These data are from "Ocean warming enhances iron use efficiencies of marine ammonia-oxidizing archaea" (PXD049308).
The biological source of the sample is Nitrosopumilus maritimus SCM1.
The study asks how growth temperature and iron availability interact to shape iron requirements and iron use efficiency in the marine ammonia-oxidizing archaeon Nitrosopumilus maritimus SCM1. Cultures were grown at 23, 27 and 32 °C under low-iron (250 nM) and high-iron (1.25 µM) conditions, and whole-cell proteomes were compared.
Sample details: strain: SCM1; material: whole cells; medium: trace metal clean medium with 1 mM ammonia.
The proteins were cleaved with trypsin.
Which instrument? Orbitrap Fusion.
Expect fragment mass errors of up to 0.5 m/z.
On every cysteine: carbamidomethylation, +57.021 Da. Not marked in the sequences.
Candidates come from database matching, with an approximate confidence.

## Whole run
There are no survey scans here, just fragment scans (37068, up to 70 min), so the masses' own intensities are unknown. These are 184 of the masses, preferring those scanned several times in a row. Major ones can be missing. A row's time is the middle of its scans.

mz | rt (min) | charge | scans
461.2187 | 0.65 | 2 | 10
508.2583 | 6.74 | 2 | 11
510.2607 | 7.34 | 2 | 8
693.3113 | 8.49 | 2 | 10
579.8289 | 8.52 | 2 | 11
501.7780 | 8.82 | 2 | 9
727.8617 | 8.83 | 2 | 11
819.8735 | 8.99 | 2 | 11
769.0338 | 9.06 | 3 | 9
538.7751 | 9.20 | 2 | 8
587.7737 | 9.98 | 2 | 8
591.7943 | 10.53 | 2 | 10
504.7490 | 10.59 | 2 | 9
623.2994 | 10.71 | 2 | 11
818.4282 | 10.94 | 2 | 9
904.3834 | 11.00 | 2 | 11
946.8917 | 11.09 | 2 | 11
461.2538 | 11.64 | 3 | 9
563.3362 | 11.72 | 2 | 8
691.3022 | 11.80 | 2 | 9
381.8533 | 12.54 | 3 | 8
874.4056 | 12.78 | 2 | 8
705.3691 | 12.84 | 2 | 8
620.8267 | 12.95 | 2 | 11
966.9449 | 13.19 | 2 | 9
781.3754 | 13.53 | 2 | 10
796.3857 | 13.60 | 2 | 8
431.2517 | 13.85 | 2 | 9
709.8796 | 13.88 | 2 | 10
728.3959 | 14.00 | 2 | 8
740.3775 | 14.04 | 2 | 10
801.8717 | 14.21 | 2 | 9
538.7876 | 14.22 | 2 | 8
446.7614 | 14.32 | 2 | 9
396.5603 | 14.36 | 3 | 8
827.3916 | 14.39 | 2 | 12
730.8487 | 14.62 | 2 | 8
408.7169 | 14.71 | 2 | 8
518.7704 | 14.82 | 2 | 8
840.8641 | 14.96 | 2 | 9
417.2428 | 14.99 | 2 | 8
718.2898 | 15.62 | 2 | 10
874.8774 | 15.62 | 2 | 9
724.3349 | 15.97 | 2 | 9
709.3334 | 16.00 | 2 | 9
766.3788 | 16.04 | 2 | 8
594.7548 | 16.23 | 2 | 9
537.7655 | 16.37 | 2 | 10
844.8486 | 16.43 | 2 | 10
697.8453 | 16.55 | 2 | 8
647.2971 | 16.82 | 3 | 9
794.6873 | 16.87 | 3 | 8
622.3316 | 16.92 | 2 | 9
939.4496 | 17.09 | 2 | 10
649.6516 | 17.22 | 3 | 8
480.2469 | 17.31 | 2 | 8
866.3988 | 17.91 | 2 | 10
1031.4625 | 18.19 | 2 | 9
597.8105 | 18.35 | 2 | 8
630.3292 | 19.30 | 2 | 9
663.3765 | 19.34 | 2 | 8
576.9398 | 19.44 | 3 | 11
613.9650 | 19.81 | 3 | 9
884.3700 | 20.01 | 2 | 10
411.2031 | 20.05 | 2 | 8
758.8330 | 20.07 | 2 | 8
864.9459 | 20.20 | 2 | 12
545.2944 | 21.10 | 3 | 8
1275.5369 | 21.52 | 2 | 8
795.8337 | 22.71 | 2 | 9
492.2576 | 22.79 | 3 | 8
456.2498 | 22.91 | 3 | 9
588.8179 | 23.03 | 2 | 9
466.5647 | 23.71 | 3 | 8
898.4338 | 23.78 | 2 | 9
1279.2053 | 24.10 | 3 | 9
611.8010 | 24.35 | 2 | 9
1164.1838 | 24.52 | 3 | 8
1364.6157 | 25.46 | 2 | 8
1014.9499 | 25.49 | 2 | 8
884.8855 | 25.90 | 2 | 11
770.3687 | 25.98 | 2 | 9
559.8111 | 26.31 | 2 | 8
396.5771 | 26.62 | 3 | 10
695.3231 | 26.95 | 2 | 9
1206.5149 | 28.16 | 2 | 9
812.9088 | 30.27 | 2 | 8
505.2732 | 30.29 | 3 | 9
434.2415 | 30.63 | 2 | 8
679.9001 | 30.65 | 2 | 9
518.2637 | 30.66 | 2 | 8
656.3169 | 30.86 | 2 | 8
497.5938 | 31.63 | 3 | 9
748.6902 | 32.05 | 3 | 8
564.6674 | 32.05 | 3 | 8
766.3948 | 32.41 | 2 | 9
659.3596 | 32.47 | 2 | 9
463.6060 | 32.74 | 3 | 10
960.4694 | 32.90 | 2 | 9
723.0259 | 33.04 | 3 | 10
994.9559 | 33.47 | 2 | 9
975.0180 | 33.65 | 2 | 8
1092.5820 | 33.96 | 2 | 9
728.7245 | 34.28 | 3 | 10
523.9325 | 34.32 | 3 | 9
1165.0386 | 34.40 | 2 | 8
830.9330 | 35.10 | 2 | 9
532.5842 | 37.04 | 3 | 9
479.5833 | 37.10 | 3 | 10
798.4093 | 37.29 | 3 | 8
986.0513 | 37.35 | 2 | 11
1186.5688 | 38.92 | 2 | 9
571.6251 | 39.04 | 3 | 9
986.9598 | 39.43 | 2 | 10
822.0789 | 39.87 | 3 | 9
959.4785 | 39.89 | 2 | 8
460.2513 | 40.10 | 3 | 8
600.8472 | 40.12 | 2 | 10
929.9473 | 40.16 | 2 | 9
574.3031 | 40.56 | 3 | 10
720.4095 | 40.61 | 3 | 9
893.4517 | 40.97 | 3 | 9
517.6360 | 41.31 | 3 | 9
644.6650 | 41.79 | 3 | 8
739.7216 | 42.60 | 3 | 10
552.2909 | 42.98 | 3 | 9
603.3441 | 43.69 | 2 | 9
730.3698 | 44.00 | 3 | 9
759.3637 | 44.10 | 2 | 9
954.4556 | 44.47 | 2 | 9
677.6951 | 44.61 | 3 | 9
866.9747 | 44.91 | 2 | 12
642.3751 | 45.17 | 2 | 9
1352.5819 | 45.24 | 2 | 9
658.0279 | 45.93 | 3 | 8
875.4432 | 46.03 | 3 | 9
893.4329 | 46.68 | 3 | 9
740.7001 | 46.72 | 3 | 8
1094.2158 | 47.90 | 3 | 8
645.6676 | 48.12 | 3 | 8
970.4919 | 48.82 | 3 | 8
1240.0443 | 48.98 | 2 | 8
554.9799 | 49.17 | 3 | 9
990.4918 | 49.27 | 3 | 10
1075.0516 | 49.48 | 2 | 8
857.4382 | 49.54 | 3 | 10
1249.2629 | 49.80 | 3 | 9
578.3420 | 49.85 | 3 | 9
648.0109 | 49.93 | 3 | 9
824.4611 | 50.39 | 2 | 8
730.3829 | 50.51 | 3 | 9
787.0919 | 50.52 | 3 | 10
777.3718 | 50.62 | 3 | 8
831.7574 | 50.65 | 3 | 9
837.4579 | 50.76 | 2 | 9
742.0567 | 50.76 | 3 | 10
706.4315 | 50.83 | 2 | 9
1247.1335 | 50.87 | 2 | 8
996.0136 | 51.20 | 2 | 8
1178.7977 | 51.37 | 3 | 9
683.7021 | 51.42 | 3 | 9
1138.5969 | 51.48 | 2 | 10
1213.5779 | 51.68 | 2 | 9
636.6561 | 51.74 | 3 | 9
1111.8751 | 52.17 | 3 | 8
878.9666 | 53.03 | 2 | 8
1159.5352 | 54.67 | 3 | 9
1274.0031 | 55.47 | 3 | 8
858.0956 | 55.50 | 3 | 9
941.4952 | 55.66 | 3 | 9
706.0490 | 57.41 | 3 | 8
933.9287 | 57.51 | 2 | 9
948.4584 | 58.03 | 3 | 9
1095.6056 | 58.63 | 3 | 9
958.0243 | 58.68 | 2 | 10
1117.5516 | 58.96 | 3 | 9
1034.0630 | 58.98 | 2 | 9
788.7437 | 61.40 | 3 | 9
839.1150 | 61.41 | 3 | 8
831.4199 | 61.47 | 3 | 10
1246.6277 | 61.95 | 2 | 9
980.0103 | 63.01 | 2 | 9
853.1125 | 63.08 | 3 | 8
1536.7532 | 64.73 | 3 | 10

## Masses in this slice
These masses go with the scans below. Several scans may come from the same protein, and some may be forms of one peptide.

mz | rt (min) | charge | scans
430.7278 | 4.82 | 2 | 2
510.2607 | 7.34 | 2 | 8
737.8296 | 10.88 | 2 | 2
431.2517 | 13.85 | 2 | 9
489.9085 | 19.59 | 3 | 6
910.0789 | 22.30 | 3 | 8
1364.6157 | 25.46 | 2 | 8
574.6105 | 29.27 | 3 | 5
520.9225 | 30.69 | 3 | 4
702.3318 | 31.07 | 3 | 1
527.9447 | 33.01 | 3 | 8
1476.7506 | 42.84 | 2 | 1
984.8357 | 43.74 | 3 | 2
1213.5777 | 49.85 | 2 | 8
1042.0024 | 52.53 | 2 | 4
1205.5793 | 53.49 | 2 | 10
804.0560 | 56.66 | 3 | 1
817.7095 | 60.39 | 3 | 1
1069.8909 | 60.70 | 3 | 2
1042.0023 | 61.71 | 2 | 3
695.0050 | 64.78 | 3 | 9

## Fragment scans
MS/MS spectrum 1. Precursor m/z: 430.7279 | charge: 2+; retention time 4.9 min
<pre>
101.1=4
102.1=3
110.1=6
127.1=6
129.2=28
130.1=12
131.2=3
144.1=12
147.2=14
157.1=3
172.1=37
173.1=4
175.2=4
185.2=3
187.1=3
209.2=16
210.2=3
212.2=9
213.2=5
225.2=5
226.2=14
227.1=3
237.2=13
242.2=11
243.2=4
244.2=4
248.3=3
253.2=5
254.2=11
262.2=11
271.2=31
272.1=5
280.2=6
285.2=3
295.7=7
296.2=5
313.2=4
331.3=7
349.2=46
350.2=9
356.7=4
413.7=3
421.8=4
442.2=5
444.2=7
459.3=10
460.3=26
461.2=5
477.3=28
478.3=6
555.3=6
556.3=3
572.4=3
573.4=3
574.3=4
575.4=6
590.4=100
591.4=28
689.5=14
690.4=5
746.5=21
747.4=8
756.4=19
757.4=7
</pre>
Peaks accounted for:
147.2	y1
262.2	y2
349.2	y3
477.3	y4
590.4	y5
295.7	y5^2+
689.5	y6
746.5	y7
172.1	b2
271.2	b3
129.2	y1-H2O
244.2	y2-H2O
331.3	y3-H2O
459.3	y4-H2O
460.3	y4-NH3
572.4	y5-H2O
253.2	b3-H2O
254.2	b3-NH3
144.1	a2
350.2	y3 isotope
461.2	y4-NH3 isotope
478.3	y4 isotope
591.4	y5 isotope
690.4	y6 isotope
747.4	y7 isotope
Candidate sequences: {"NGVLQSDK": "secure"}

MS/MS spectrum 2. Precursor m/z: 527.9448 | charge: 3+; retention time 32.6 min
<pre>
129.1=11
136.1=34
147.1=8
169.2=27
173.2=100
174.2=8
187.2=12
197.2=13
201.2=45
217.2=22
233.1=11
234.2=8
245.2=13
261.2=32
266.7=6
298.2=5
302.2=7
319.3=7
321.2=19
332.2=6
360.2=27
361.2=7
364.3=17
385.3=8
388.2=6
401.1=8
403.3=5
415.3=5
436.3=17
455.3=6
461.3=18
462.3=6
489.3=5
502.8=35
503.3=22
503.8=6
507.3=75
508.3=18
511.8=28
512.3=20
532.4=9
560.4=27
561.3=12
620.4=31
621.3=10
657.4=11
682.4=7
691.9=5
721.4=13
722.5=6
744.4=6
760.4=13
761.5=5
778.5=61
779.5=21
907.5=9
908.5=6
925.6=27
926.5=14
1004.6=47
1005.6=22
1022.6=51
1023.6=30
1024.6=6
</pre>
Peaks accounted for:
147.1	y1
321.2	y3
436.3	y4
507.3	y5
620.4	y6
721.4	y7
778.5	y8
925.6	y9
1022.6	y10
511.8	y10^2+
201.2	b2
364.3	b3
461.3	b4
560.4	b5
657.4	b6
129.1	y1-H2O
217.2	y2-NH3
489.3	y5-H2O
760.4	y8-H2O
907.5	y9-H2O
502.8	y10-H2O^2+
682.4	y13-H2O^2+
173.2	a2
532.4	a5
136.1	Y immonium
462.3	b4 isotope
508.3	y5 isotope
621.3	y6 isotope
722.5	y7 isotope
779.5	y8 isotope
926.5	y9 isotope
1023.6	y10 isotope
Candidate sequences: {"TVYPVPFGTIADSSK": "secure"}

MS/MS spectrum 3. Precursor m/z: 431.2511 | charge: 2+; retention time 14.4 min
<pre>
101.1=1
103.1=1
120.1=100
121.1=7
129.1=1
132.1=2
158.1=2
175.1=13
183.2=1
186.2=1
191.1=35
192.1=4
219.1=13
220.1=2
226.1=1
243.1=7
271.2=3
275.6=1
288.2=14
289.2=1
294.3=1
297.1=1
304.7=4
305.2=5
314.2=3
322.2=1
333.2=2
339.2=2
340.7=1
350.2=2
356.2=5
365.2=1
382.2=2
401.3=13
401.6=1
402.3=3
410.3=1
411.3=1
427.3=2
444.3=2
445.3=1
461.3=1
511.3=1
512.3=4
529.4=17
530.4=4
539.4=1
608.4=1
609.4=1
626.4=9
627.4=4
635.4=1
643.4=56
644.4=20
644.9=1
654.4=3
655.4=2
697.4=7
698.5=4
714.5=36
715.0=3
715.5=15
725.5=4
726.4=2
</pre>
Peaks accounted for:
175.1	y1
288.2	y2
401.3	y3
529.4	y4
643.4	y5
714.5	y6
219.1	b2
271.2	y2-NH3
512.3	y4-NH3
626.4	y5-NH3
697.4	y6-NH3
444.3	b4-NH3
191.1	a2
305.2	a3
530.4	y4 isotope
627.4	y5-NH3 isotope
644.4	y5 isotope
698.5	y6-NH3 isotope
Candidate sequences: {"FANQIIR": "secure"}

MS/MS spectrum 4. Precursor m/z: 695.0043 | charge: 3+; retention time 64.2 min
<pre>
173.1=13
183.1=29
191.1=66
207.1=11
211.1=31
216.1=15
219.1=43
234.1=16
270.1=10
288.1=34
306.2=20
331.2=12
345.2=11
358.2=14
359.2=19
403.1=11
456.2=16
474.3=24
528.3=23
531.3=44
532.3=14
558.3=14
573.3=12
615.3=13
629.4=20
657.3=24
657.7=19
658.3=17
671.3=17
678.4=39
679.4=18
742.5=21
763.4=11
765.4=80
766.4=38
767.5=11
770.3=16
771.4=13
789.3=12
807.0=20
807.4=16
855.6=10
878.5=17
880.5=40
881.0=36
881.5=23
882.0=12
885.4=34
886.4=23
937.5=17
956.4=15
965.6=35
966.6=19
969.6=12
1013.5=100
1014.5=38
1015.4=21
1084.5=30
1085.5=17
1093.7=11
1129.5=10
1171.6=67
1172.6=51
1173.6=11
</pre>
Peaks accounted for:
345.2	y3
531.3	y5
678.4	y6
765.4	y7
878.5	y8
965.6	y9
1093.7	y10
956.4	y19^2+
173.1	b2
288.1	b3
403.1	b4
573.3	b6
270.1	b3-H2O
770.3	b9-H2O
456.2	b5-H2O or y4-H2O
474.3	y4 or b5
532.3	y5 isotope
679.4	y6 isotope
766.4	y7 isotope
966.6	y9 isotope
Candidate sequences: {"ATDDAVGSATTQSLSFGELGR": "secure"}

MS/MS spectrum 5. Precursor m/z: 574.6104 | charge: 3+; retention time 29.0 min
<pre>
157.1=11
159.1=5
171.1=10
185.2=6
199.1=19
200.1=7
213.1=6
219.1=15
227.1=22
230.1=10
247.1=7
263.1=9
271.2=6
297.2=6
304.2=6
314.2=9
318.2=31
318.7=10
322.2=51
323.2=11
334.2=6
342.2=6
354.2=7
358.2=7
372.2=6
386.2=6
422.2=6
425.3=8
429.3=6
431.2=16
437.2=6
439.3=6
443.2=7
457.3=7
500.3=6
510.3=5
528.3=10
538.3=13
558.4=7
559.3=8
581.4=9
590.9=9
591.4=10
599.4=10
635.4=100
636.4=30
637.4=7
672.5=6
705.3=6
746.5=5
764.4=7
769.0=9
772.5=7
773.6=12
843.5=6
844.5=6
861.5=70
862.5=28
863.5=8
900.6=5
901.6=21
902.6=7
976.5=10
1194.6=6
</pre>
Peaks accounted for:
322.2	y2
437.2	y3
219.1	y3^2+
538.3	y4
635.4	y5
318.2	y5^2+
764.4	y6
976.5	y8
1194.6	y10
157.1	b2
386.2	b5
457.3	b6
528.3	b7
599.4	b8
746.5	b9
304.2	y2-H2O
297.2	b4-H2O
439.3	b6-H2O
510.3	b7-H2O
581.4	b8-H2O
230.1	a3
429.3	a6
500.3	a7
431.2	b10^2+ or y7^2+
861.5	y7 or b10
636.4	y5 isotope
Candidate sequences: {"GVTGAAAAFDPEPTDFR": "secure"}

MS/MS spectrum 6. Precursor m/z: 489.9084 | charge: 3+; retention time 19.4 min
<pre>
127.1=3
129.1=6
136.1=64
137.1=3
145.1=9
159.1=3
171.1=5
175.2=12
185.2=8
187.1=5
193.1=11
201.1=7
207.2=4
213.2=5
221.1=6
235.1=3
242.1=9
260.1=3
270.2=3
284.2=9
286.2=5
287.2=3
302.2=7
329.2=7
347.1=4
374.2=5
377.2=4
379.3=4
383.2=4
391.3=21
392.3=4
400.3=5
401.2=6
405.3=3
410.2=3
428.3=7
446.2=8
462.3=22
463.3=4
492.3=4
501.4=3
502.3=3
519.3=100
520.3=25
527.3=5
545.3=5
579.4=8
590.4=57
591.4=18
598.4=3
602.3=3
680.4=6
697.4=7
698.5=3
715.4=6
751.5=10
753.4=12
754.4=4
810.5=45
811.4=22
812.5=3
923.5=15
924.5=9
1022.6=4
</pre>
Peaks accounted for:
175.2	y1
391.3	y3
462.3	y4
519.3	y5
590.4	y6
753.4	y7
377.2	y7^2+
810.5	y8
923.5	y9
1022.6	y10
145.1	b2
260.1	b3
347.1	b4
446.2	b5
545.3	b6
715.4	b8
286.2	y2-H2O
501.4	y5-H2O
502.3	y5-NH3
127.1	b2-H2O
242.1	b3-H2O
329.2	b4-H2O
428.3	b5-H2O
527.3	b6-H2O
136.1	Y immonium
392.3	y3 isotope
463.3	y4 isotope
520.3	y5 isotope
591.4	y6 isotope
754.4	y7 isotope
811.4	y8 isotope
924.5	y9 isotope
Candidate sequences: {"GSDSVVLGYAGASER": "secure"}

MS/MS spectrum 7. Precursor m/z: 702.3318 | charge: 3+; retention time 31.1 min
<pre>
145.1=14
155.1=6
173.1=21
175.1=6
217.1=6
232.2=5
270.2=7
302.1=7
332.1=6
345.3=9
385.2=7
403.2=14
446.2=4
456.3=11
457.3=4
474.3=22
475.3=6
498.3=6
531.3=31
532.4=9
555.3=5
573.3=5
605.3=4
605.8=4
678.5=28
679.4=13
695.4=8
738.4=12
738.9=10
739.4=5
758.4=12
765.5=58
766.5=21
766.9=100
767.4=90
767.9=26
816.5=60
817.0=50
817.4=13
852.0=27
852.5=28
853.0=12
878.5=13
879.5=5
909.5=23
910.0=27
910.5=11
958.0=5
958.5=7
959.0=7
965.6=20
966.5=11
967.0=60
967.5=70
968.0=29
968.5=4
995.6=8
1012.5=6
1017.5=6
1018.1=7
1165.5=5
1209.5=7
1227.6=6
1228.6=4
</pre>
Peaks accounted for: none
Candidate sequences: not identified

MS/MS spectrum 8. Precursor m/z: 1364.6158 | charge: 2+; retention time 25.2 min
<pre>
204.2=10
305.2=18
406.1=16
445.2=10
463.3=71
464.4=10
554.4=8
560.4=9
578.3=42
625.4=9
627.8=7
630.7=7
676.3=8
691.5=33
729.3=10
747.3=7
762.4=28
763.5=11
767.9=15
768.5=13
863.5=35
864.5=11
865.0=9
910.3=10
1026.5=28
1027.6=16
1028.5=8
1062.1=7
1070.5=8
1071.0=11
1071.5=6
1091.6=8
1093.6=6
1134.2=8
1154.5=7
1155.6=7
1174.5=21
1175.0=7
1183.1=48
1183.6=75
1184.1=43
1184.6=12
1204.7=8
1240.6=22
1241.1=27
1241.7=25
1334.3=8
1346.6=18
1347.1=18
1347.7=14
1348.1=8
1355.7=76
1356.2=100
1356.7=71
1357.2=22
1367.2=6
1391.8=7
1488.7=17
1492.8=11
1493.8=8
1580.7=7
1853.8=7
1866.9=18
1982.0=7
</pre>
Peaks accounted for:
204.2	y2
305.2	y3
406.1	y4
463.3	y5
578.3	y6
691.5	y7
762.4	y8
863.5	y9
1026.5	y10
1240.6	y12
1492.8	y14
1853.8	y17
1982.0	y18
1070.5	y20^2+
1154.5	y22^2+
1183.1	y23^2+
676.3	b7
747.3	b8
445.2	y5-H2O
560.4	y6-H2O
729.3	b8-H2O
464.4	y5 isotope
763.5	y8 isotope
864.5	y9 isotope
1027.6	y10 isotope
1493.8	y14 isotope
Candidate sequences: {"FTDGPASAQCNSHDTLYTALDGTTGK": "secure"}

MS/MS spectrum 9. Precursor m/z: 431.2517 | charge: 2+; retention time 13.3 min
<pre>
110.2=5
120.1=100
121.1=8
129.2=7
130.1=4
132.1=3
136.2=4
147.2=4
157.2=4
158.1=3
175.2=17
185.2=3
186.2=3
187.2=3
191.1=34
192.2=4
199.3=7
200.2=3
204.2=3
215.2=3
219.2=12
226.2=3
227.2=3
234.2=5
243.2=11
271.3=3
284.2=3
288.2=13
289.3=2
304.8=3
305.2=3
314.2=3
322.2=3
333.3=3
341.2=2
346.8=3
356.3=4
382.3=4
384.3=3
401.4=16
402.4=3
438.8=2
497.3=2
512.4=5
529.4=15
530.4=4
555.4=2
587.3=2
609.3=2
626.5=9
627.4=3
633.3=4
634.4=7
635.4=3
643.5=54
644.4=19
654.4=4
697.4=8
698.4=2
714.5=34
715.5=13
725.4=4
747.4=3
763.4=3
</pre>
The same precursor as scan 3. The peaks in common include scan 3's b2, y1, y2, y3, y4, y5 and y6.
Peaks accounted for:
175.2	y1
288.2	y2
401.4	y3
529.4	y4
643.5	y5
714.5	y6
219.2	b2
333.3	b3
157.2	y1-H2O
271.3	y2-NH3
384.3	y3-NH3
626.5	y5-NH3
697.4	y6-NH3
191.1	a2
305.2	a3
402.4	y3 isotope
530.4	y4 isotope
627.4	y5-NH3 isotope
644.4	y5 isotope
698.4	y6-NH3 isotope
715.5	y6 isotope
Candidate sequences: {"FANQIIR": "secure"}

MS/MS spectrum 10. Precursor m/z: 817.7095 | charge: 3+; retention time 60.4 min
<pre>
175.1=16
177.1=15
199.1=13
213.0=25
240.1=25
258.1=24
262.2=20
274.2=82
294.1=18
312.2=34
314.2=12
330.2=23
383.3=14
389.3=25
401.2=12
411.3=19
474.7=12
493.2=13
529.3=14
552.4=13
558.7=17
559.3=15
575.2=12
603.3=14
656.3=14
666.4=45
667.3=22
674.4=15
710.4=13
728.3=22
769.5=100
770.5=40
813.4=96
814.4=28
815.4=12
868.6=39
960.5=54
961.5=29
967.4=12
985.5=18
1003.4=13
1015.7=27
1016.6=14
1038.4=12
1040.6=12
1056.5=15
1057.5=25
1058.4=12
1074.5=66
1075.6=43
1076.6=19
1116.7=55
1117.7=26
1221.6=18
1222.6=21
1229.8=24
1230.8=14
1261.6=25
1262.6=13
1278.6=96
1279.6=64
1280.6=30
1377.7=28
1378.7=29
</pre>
Peaks accounted for:
175.1	y1
274.2	y2
389.3	y3
552.4	y4
666.4	y5
813.4	y6
960.5	y7
1074.5	y8
1221.6	y9
1278.6	y10
330.2	b3
1003.4	b9
1261.6	y10-NH3
213.0	b2-H2O
312.2	b3-H2O
411.3	b4-H2O
985.5	b9-H2O
1056.5	y8-H2O or b10-H2O
1057.5	y8-NH3 or b10-NH3
1377.7	y11 or b13
667.3	y5 isotope
814.4	y6 isotope
961.5	y7 isotope
1075.6	y8 isotope
1262.6	y10-NH3 isotope
1279.6	y10 isotope
Candidate sequences: {"ETVVDEDNTAVGFNFFNYDVR": "secure"}

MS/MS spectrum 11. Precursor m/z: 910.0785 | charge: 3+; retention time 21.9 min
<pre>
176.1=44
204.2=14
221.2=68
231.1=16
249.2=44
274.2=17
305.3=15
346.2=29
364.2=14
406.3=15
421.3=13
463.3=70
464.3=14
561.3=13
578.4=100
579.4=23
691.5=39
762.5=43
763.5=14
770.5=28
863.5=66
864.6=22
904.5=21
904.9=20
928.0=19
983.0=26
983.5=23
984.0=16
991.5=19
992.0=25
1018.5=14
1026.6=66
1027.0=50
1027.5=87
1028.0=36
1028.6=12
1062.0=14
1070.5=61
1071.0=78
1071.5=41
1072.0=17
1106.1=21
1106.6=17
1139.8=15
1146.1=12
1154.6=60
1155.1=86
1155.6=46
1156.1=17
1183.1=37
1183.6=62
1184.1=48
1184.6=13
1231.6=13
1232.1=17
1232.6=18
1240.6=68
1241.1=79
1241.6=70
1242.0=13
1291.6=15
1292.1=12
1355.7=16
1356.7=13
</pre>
The same neutral mass as scan 8, in a different charge state, but 3 min earlier. Shared peaks include scan 8's y6, y7, y8, y9, y10, y20^2+, y22^2+ and y23^2+.
Peaks accounted for:
204.2	y2
305.3	y3
406.3	y4
463.3	y5
578.4	y6
691.5	y7
762.5	y8
863.5	y9
1026.6	y10
1139.8	y11
1355.7	y13
991.5	y18^2+
1027.0	y19^2+
1070.5	y20^2+
1106.1	y21^2+
1154.6	y22^2+
770.5	y22^3+
1183.1	y23^2+
249.2	b2
364.2	b3
421.3	b4
1231.6	y24-H2O^2+
231.1	b2-H2O
221.2	a2
346.2	b3-H2O or y7^2+
561.3	y6-NH3 or a6
1240.6	y24^2+ or y12
904.5	precursor-H2O^3+
464.3	y5 isotope
579.4	y6 isotope
763.5	y8 isotope
864.6	y9 isotope
1356.7	y13 isotope
Candidate sequences: {"FTDGPASAQCNSHDTLYTALDGTTGK": "secure"}

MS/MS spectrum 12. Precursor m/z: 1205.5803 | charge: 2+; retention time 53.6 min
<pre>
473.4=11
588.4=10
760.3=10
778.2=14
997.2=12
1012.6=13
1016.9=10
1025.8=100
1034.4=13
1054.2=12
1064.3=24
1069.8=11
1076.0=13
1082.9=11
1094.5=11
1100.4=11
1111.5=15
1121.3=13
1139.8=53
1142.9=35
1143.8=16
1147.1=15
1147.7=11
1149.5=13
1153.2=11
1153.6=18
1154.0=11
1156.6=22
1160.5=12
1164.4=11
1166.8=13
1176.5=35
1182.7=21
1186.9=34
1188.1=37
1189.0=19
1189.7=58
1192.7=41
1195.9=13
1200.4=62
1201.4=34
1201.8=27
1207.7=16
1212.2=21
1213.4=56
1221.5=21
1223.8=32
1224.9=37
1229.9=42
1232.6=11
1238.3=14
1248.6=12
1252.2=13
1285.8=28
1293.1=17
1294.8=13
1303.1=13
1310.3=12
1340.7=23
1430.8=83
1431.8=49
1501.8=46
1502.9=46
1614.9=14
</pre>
Peaks accounted for:
473.4	y4
588.4	y5
1147.7	y10
1430.8	y13
1501.8	y14
1614.9	y15
1192.7	b11
1201.8	y11-NH3
778.2	b7-H2O
1431.8	y13 isotope
1502.9	y14 isotope
Candidate sequences: {"SFGEMDEIAPDAGIFELDVNIK": "probable"}

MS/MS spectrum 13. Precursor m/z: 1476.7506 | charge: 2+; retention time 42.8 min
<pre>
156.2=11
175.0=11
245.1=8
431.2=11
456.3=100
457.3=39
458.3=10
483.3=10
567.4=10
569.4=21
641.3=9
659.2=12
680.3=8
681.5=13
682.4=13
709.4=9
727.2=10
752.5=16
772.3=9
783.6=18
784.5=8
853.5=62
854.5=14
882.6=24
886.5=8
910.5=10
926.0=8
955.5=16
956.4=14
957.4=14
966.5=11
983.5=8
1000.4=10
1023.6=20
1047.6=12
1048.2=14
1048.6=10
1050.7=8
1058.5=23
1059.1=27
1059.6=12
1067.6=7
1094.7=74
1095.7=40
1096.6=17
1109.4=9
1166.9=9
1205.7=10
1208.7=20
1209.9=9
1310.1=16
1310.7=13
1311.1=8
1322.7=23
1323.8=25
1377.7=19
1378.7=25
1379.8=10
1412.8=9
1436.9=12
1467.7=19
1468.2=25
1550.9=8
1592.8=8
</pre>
Peaks accounted for:
156.2	y1
483.3	y4
966.5	y9
1412.8	y13
1310.1	y25^2+
431.2	b4
681.5	b6
752.5	b7
910.5	b9
1023.6	b10
882.6	a9
853.5	y8 or b8
1467.7	precursor-H2O^2+
Candidate sequences: {"SVFPIHATGITSTIDSTEELPTGDLTIH": "probable"}

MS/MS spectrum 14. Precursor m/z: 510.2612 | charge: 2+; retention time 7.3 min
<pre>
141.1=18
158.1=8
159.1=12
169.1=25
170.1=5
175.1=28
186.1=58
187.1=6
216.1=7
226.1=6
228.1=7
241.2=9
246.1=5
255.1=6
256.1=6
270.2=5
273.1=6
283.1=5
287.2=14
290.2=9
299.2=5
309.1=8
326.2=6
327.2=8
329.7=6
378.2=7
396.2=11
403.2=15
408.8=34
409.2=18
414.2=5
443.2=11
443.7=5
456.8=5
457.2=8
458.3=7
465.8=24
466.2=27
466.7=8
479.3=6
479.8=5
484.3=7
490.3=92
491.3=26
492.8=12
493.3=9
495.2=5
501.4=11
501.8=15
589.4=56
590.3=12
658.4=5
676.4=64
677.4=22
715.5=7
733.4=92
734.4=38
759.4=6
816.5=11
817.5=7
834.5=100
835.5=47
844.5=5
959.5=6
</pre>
Peaks accounted for:
175.1	y1
290.2	y2
403.2	y3
490.3	y4
589.4	y5
676.4	y6
733.4	y7
834.5	y8
186.1	b2
287.2	b3
273.1	y2-NH3
658.4	y6-H2O
715.5	y7-H2O
816.5	y8-H2O
408.8	y8-H2O^2+
465.8	y9-H2O^2+
169.1	b2-NH3
270.2	b3-NH3
326.2	b4-H2O
327.2	b4-NH3
414.2	b5-NH3
158.1	a2 or y1-NH3
501.4	precursor-H2O^2+
491.3	y4 isotope
590.3	y5 isotope
677.4	y6 isotope
734.4	y7 isotope
835.5	y8 isotope
Candidate sequences: {"ANTGSVSLDR": "secure"}

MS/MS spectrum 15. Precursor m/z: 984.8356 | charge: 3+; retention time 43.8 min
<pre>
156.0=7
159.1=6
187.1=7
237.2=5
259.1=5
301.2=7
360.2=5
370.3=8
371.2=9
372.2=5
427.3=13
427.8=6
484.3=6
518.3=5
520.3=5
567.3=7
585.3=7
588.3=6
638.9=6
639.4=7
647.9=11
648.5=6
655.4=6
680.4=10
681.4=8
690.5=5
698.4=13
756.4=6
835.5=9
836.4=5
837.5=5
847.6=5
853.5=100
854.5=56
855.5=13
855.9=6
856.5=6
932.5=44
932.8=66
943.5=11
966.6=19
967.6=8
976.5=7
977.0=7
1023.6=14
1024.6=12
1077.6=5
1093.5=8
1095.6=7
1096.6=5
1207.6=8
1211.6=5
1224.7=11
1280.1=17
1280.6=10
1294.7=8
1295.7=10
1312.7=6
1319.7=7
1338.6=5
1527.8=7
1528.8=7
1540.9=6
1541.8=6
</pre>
Same neutral mass as scan 13, at another charge. Recurring here: scan 13's b6, b10, y1 and y9.
Peaks accounted for:
156.0	y1
370.3	y3
655.4	y6
756.4	y7
966.6	y9
1095.6	y10
1224.7	y11
1527.8	y14
187.1	b2
681.4	b6
1023.6	b10
1211.6	b12
1312.7	b13
1540.9	b15
1077.6	y10-H2O
1294.7	b13-H2O
1295.7	b13-NH3
647.9	b13-H2O^2+
159.1	a2
427.3	b8^2+ or y8^2+
835.5	b8-H2O or y8-H2O
853.5	y8 or b8
967.6	y9 isotope
1528.8	y14 isotope
1541.8	b15 isotope
Candidate sequences: {"SVFPIHATGITSTIDSTEELPTGDLTIH": "secure"}

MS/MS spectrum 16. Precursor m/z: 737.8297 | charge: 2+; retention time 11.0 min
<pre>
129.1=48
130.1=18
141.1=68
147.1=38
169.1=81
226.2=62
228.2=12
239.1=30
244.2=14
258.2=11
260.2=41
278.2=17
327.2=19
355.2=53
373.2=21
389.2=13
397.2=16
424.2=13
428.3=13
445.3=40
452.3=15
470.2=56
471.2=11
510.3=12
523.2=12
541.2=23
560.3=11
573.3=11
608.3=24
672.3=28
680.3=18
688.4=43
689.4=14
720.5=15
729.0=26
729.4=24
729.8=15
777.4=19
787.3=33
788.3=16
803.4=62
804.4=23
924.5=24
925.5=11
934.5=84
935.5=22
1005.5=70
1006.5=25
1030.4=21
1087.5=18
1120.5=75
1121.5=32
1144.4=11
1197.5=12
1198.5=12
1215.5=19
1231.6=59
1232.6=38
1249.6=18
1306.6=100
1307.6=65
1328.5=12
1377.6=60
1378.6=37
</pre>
Peaks accounted for:
147.1	y1
260.2	y2
445.3	y4
560.3	y5
688.4	y6
803.4	y7
934.5	y8
1005.5	y9
1120.5	y10
1249.6	y11
1306.6	y12
1377.6	y13
169.1	b2
226.2	b3
355.2	b4
470.2	b5
541.2	b6
672.3	b7
787.3	b8
1030.4	b10
1144.4	b11
1215.5	b12
1328.5	b13
129.1	y1-H2O
428.3	y4-NH3
680.3	y13-H2O^2+
452.3	b5-H2O
523.2	b6-H2O
1197.5	b12-H2O
1198.5	b12-NH3
141.1	a2
327.2	a4
729.0	precursor-H2O^2+
471.2	b5 isotope
689.4	y6 isotope
788.3	b8 isotope
804.4	y7 isotope
935.5	y8 isotope
1006.5	y9 isotope
1121.5	y10 isotope
1307.6	y12 isotope
1378.6	y13 isotope
Candidate sequences: {"PAGEDAMDQDNALK": "secure"}

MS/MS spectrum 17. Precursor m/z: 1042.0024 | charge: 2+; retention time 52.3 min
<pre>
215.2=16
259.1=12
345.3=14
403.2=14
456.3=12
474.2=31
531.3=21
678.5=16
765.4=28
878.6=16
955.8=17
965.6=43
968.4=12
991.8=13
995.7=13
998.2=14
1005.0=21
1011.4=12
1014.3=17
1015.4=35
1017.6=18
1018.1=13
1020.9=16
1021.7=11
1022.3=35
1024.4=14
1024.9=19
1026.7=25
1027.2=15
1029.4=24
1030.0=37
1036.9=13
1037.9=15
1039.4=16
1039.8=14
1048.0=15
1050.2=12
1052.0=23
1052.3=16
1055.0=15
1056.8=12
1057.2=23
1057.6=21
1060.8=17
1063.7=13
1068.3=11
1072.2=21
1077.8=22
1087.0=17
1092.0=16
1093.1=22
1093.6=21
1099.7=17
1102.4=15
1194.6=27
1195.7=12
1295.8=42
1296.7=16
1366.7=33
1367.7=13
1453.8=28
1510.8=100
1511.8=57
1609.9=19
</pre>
The same neutral mass as scan 4, in a different charge state, but 12 min earlier. Shared peaks include scan 4's b4, y3, y5, y6, y7, y8, y9 and y10.
Peaks accounted for:
345.3	y3
531.3	y5
678.5	y6
765.4	y7
878.6	y8
965.6	y9
1093.6	y10
1194.6	y11
1295.8	y12
1366.7	y13
1453.8	y14
1510.8	y15
1609.9	y16
403.2	b4
215.2	y2-NH3
456.3	b5-H2O or y4-H2O
474.2	b5 or y4
1195.7	y11 isotope
1296.7	y12 isotope
1367.7	y13 isotope
1511.8	y15 isotope
Candidate sequences: {"ATDDAVGSATTQSLSFGELGR": "secure"}

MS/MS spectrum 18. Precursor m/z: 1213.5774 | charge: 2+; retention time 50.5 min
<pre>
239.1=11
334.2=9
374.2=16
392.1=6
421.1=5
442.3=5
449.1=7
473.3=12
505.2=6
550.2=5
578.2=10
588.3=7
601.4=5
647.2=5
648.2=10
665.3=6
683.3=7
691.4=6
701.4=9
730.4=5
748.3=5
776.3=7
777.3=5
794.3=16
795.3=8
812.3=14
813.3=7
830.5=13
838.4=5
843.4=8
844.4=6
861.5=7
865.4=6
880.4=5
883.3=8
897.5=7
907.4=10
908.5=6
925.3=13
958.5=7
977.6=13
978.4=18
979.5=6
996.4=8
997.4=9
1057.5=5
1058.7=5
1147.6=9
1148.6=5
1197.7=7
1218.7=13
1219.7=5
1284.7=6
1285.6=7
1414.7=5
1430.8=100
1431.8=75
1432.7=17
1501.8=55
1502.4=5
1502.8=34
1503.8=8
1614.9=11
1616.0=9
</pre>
Compared with scan 12, the neutral mass is about 15.99 Da heavier. Recurring here: scan 12's y4, y5, y10, y13, y14 and y15.
Peaks accounted for:
374.2	y3
473.3	y4
588.3	y5
701.4	y6
830.5	y7
977.6	y8
1147.6	y10
1218.7	y11
1430.8	y13
1501.8	y14
1614.9	y15
421.1	b4
683.3	b6
812.3	b7
925.3	b8
996.4	b9
550.2	b5-H2O
665.3	b6-H2O
794.3	b7-H2O
907.4	b8-H2O
978.4	b9-H2O
897.5	a8
813.3	b7 isotope
908.5	b8-H2O isotope
979.5	b9-H2O isotope
1148.6	y10 isotope
1219.7	y11 isotope
1431.8	y13 isotope
1616.0	y15 isotope
Candidate sequences: {"SFGEM(ox)DEIAPDAGIFELDVNIK": "secure"}

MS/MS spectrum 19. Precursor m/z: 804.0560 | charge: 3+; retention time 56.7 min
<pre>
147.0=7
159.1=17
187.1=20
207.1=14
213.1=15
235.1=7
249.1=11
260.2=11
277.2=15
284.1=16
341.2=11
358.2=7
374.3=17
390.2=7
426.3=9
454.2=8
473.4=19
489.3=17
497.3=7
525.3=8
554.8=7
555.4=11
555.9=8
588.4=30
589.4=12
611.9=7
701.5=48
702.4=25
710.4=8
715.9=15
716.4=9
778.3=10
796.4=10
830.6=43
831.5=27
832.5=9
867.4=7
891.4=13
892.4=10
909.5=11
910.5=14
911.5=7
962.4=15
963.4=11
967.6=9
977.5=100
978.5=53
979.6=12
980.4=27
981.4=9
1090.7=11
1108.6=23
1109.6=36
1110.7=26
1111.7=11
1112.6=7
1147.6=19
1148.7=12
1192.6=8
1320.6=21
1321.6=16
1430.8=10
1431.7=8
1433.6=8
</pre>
Same neutral mass as scan 12, in a different charge state, but 3 min later. Shared peaks include scan 12's b11, y4, y5, y10 and y13.
Peaks accounted for:
147.0	y1
260.2	y2
374.3	y3
473.4	y4
588.4	y5
701.5	y6
830.6	y7
977.5	y8
489.3	y8^2+
1090.7	y9
1147.6	y10
1430.8	y13
715.9	y13^2+
235.1	b2
796.4	b7
909.5	b8
980.4	b9
1192.6	b11
1320.6	b13
1433.6	b14
778.3	b7-H2O
891.4	b8-H2O
962.4	b9-H2O
207.1	a2
589.4	y5 isotope
702.4	y6 isotope
831.5	y7 isotope
963.4	b9-H2O isotope
978.5	y8 isotope
981.4	b9 isotope
1148.7	y10 isotope
1321.6	b13 isotope
1431.7	y13 isotope
Candidate sequences: {"SFGEMDEIAPDAGIFELDVNIK": "secure"}

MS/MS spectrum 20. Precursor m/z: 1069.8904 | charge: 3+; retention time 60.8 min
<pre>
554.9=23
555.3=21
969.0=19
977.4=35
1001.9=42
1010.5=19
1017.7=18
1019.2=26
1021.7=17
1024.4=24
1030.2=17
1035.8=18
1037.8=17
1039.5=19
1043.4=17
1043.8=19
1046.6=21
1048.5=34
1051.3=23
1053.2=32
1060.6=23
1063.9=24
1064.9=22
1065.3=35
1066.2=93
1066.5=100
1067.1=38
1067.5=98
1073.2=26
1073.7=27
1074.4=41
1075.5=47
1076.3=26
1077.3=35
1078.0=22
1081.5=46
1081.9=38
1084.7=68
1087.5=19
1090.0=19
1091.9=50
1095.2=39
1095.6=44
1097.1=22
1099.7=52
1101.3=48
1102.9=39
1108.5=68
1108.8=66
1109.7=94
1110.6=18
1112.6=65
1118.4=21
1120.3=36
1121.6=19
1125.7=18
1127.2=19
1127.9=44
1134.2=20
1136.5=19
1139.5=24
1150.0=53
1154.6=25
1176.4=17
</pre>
Peaks accounted for:
1108.5	y10
554.9	y10^2+
1150.0	y21^2+ or b22^2+
1063.9	precursor-H2O^3+
Candidate sequences: {"SVFPIHATGITSTIDSTEELPTGDLTIHVR": "uncertain"}

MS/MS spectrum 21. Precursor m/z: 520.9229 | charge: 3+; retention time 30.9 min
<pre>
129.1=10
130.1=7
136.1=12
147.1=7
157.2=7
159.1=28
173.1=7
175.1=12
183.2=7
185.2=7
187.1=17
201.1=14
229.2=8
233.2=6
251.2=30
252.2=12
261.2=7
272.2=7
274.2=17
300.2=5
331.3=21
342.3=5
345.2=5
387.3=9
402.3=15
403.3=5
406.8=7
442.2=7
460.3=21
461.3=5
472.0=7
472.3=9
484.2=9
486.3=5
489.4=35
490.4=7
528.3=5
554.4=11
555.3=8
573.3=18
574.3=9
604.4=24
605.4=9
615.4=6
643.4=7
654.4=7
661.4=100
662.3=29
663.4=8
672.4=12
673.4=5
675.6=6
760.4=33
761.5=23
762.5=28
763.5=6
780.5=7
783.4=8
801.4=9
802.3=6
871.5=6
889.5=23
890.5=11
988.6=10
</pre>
Peaks accounted for:
175.1	y1
331.3	y3
402.3	y4
489.4	y5
604.4	y6
661.4	y7
760.4	y8
889.5	y9
988.6	y10
187.1	b2
460.3	b5
573.3	b6
672.4	b7
801.4	b8
472.3	y5-NH3
643.4	y7-H2O
871.5	y9-H2O
654.4	b7-H2O
159.1	a2
274.2	b3 or y2
403.3	y4 isotope
461.3	b5 isotope
490.4	y5 isotope
574.3	b6 isotope
605.4	y6 isotope
662.3	y7 isotope
673.4	b7 isotope
802.3	b8 isotope
890.5	y9 isotope
Candidate sequences: {"DASGEIVEVGDSAGVR": "secure"}

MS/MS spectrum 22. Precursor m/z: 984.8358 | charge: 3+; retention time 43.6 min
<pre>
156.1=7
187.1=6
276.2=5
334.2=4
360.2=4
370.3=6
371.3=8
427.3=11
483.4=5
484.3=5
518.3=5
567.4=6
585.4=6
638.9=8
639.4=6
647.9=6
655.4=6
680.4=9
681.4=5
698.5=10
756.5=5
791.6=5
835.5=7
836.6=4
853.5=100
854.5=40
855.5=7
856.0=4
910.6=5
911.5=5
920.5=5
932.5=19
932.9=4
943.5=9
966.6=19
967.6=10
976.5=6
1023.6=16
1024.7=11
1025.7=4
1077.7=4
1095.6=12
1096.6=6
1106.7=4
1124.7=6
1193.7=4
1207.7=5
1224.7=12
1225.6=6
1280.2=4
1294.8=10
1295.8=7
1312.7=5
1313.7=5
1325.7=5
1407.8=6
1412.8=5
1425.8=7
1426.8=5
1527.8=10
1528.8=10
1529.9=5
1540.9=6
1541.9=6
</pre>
Same precursor as scan 15 and at about the same time. The peaks in common include that scan's y1, y3, y6, y7, y9, y10, y11 and y14.
Peaks accounted for:
156.1	y1
370.3	y3
483.4	y4
655.4	y6
756.5	y7
966.6	y9
1095.6	y10
1224.7	y11
1325.7	y12
1412.8	y13
1527.8	y14
187.1	b2
334.2	b3
910.6	b9
1023.6	b10
1124.7	b11
1312.7	b13
1425.8	b14
1540.9	b15
1077.7	y10-H2O
1106.7	b11-H2O
1193.7	b12-H2O
1294.8	b13-H2O
1407.8	b14-H2O
856.0	b17-H2O^2+
427.3	b8^2+ or y8^2+
853.5	y8 or b8
967.6	y9 isotope
1024.7	b10 isotope
1096.6	y10 isotope
1225.6	y11 isotope
1295.8	b13-H2O isotope
1313.7	b13 isotope
1426.8	b14 isotope
1528.8	y14 isotope
1541.9	b15 isotope
Candidate sequences: {"SVFPIHATGITSTIDSTEELPTGDLTIH": "secure"}

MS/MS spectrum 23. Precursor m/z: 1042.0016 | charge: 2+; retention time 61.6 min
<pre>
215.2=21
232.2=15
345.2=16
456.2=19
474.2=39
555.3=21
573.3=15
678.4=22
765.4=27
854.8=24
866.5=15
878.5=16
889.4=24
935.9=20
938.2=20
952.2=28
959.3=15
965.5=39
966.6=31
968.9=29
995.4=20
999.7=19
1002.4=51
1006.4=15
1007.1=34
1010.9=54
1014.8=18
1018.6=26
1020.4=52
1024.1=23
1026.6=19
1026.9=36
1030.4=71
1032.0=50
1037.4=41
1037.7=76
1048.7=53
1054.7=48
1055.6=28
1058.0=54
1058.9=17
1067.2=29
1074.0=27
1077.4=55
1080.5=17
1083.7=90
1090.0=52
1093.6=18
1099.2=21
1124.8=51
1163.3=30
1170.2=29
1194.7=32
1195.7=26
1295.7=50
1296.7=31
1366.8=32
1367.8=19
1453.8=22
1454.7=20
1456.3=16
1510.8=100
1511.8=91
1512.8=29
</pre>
The same precursor as scan 17, but 9 min later. Shared peaks include scan 17's y8, y9, y10, y11, y12, y13, y14 and y15.
Peaks accounted for:
232.2	y2
345.2	y3
678.4	y6
765.4	y7
878.5	y8
965.5	y9
1093.6	y10
1194.7	y11
1295.7	y12
1366.8	y13
1453.8	y14
1510.8	y15
573.3	b6
889.4	b10
215.2	y2-NH3
456.2	b5-H2O
555.3	b6-H2O
474.2	b5 or y4
1195.7	y11 isotope
1296.7	y12 isotope
1367.8	y13 isotope
1454.7	y14 isotope
1511.8	y15 isotope
Candidate sequences: {"ATDDAVGSATTQSLSFGELGR": "secure"}

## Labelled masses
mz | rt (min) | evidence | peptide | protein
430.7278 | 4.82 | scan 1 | NGVLQSDK | Uncharacterized protein (A9A4Y9)
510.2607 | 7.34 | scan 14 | ANTGSVSLDR | Uncharacterized protein (A9A4Y9)
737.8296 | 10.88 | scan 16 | PAGEDAMDQDNALK | Uncharacterized protein (A9A4Y9)
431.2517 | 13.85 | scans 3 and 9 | FANQIIR | Uncharacterized protein (A9A4Y9)
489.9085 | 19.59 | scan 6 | GSDSVVLGYAGASER | Uncharacterized protein (A9A4Y9)
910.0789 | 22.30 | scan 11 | FTDGPASAQCNSHDTLYTALDGTTGK | Uncharacterized protein (A9A4Y9)
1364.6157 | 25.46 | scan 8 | FTDGPASAQCNSHDTLYTALDGTTGK | Uncharacterized protein (A9A4Y9)
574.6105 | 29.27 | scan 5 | GVTGAAAAFDPEPTDFR | Uncharacterized protein (A9A4Y9)
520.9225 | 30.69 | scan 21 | DASGEIVEVGDSAGVR | Uncharacterized protein (A9A4Y9)
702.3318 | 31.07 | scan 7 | unassigned | -
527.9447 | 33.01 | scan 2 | TVYPVPFGTIADSSK | Uncharacterized protein (A9A4Y9)
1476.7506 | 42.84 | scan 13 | SVFPIHATGITSTIDSTEELPTGDLTIH | Uncharacterized protein (A9A4Y9)
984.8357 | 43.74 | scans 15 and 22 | SVFPIHATGITSTIDSTEELPTGDLTIH | Uncharacterized protein (A9A4Y9)
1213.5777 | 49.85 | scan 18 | SFGEM(ox)DEIAPDAGIFELDVNIK | Uncharacterized protein (A9A4Y9)
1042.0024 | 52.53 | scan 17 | ATDDAVGSATTQSLSFGELGR | Uncharacterized protein (A9A4Y9)
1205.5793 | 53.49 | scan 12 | SFGEMDEIAPDAGIFELDVNIK | Uncharacterized protein (A9A4Y9)
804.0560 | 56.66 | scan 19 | SFGEMDEIAPDAGIFELDVNIK | Uncharacterized protein (A9A4Y9)
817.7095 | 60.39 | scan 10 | ETVVDEDNTAVGFNFFNYDVR | Uncharacterized protein (A9A4Y9)
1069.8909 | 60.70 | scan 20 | SVFPIHATGITSTIDSTEELPTGDLTIHVR (uncertain) | Uncharacterized protein (A9A4Y9), if the peptide is right
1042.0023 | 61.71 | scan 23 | ATDDAVGSATTQSLSFGELGR | Uncharacterized protein (A9A4Y9)
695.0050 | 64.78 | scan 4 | ATDDAVGSATTQSLSFGELGR | Uncharacterized protein (A9A4Y9)

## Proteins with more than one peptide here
- Scans 1, 2, 3, 4, 5, 6, 8, 9, 10, 11, 12, 13, 14, 15, 16, 17, 18, 19, 21, 22 and 23: 13 peptides of Uncharacterized protein (Nmar_1547, A9A4Y9). These scans cover residues 610-630, 738-744, 871-891, 995-1035, 1045-1072, 1084-1097, 1103-1117, 1135-1182, 1233-1240 and 1288-1304 of its 1734 residues. Scan 20 may belong here too.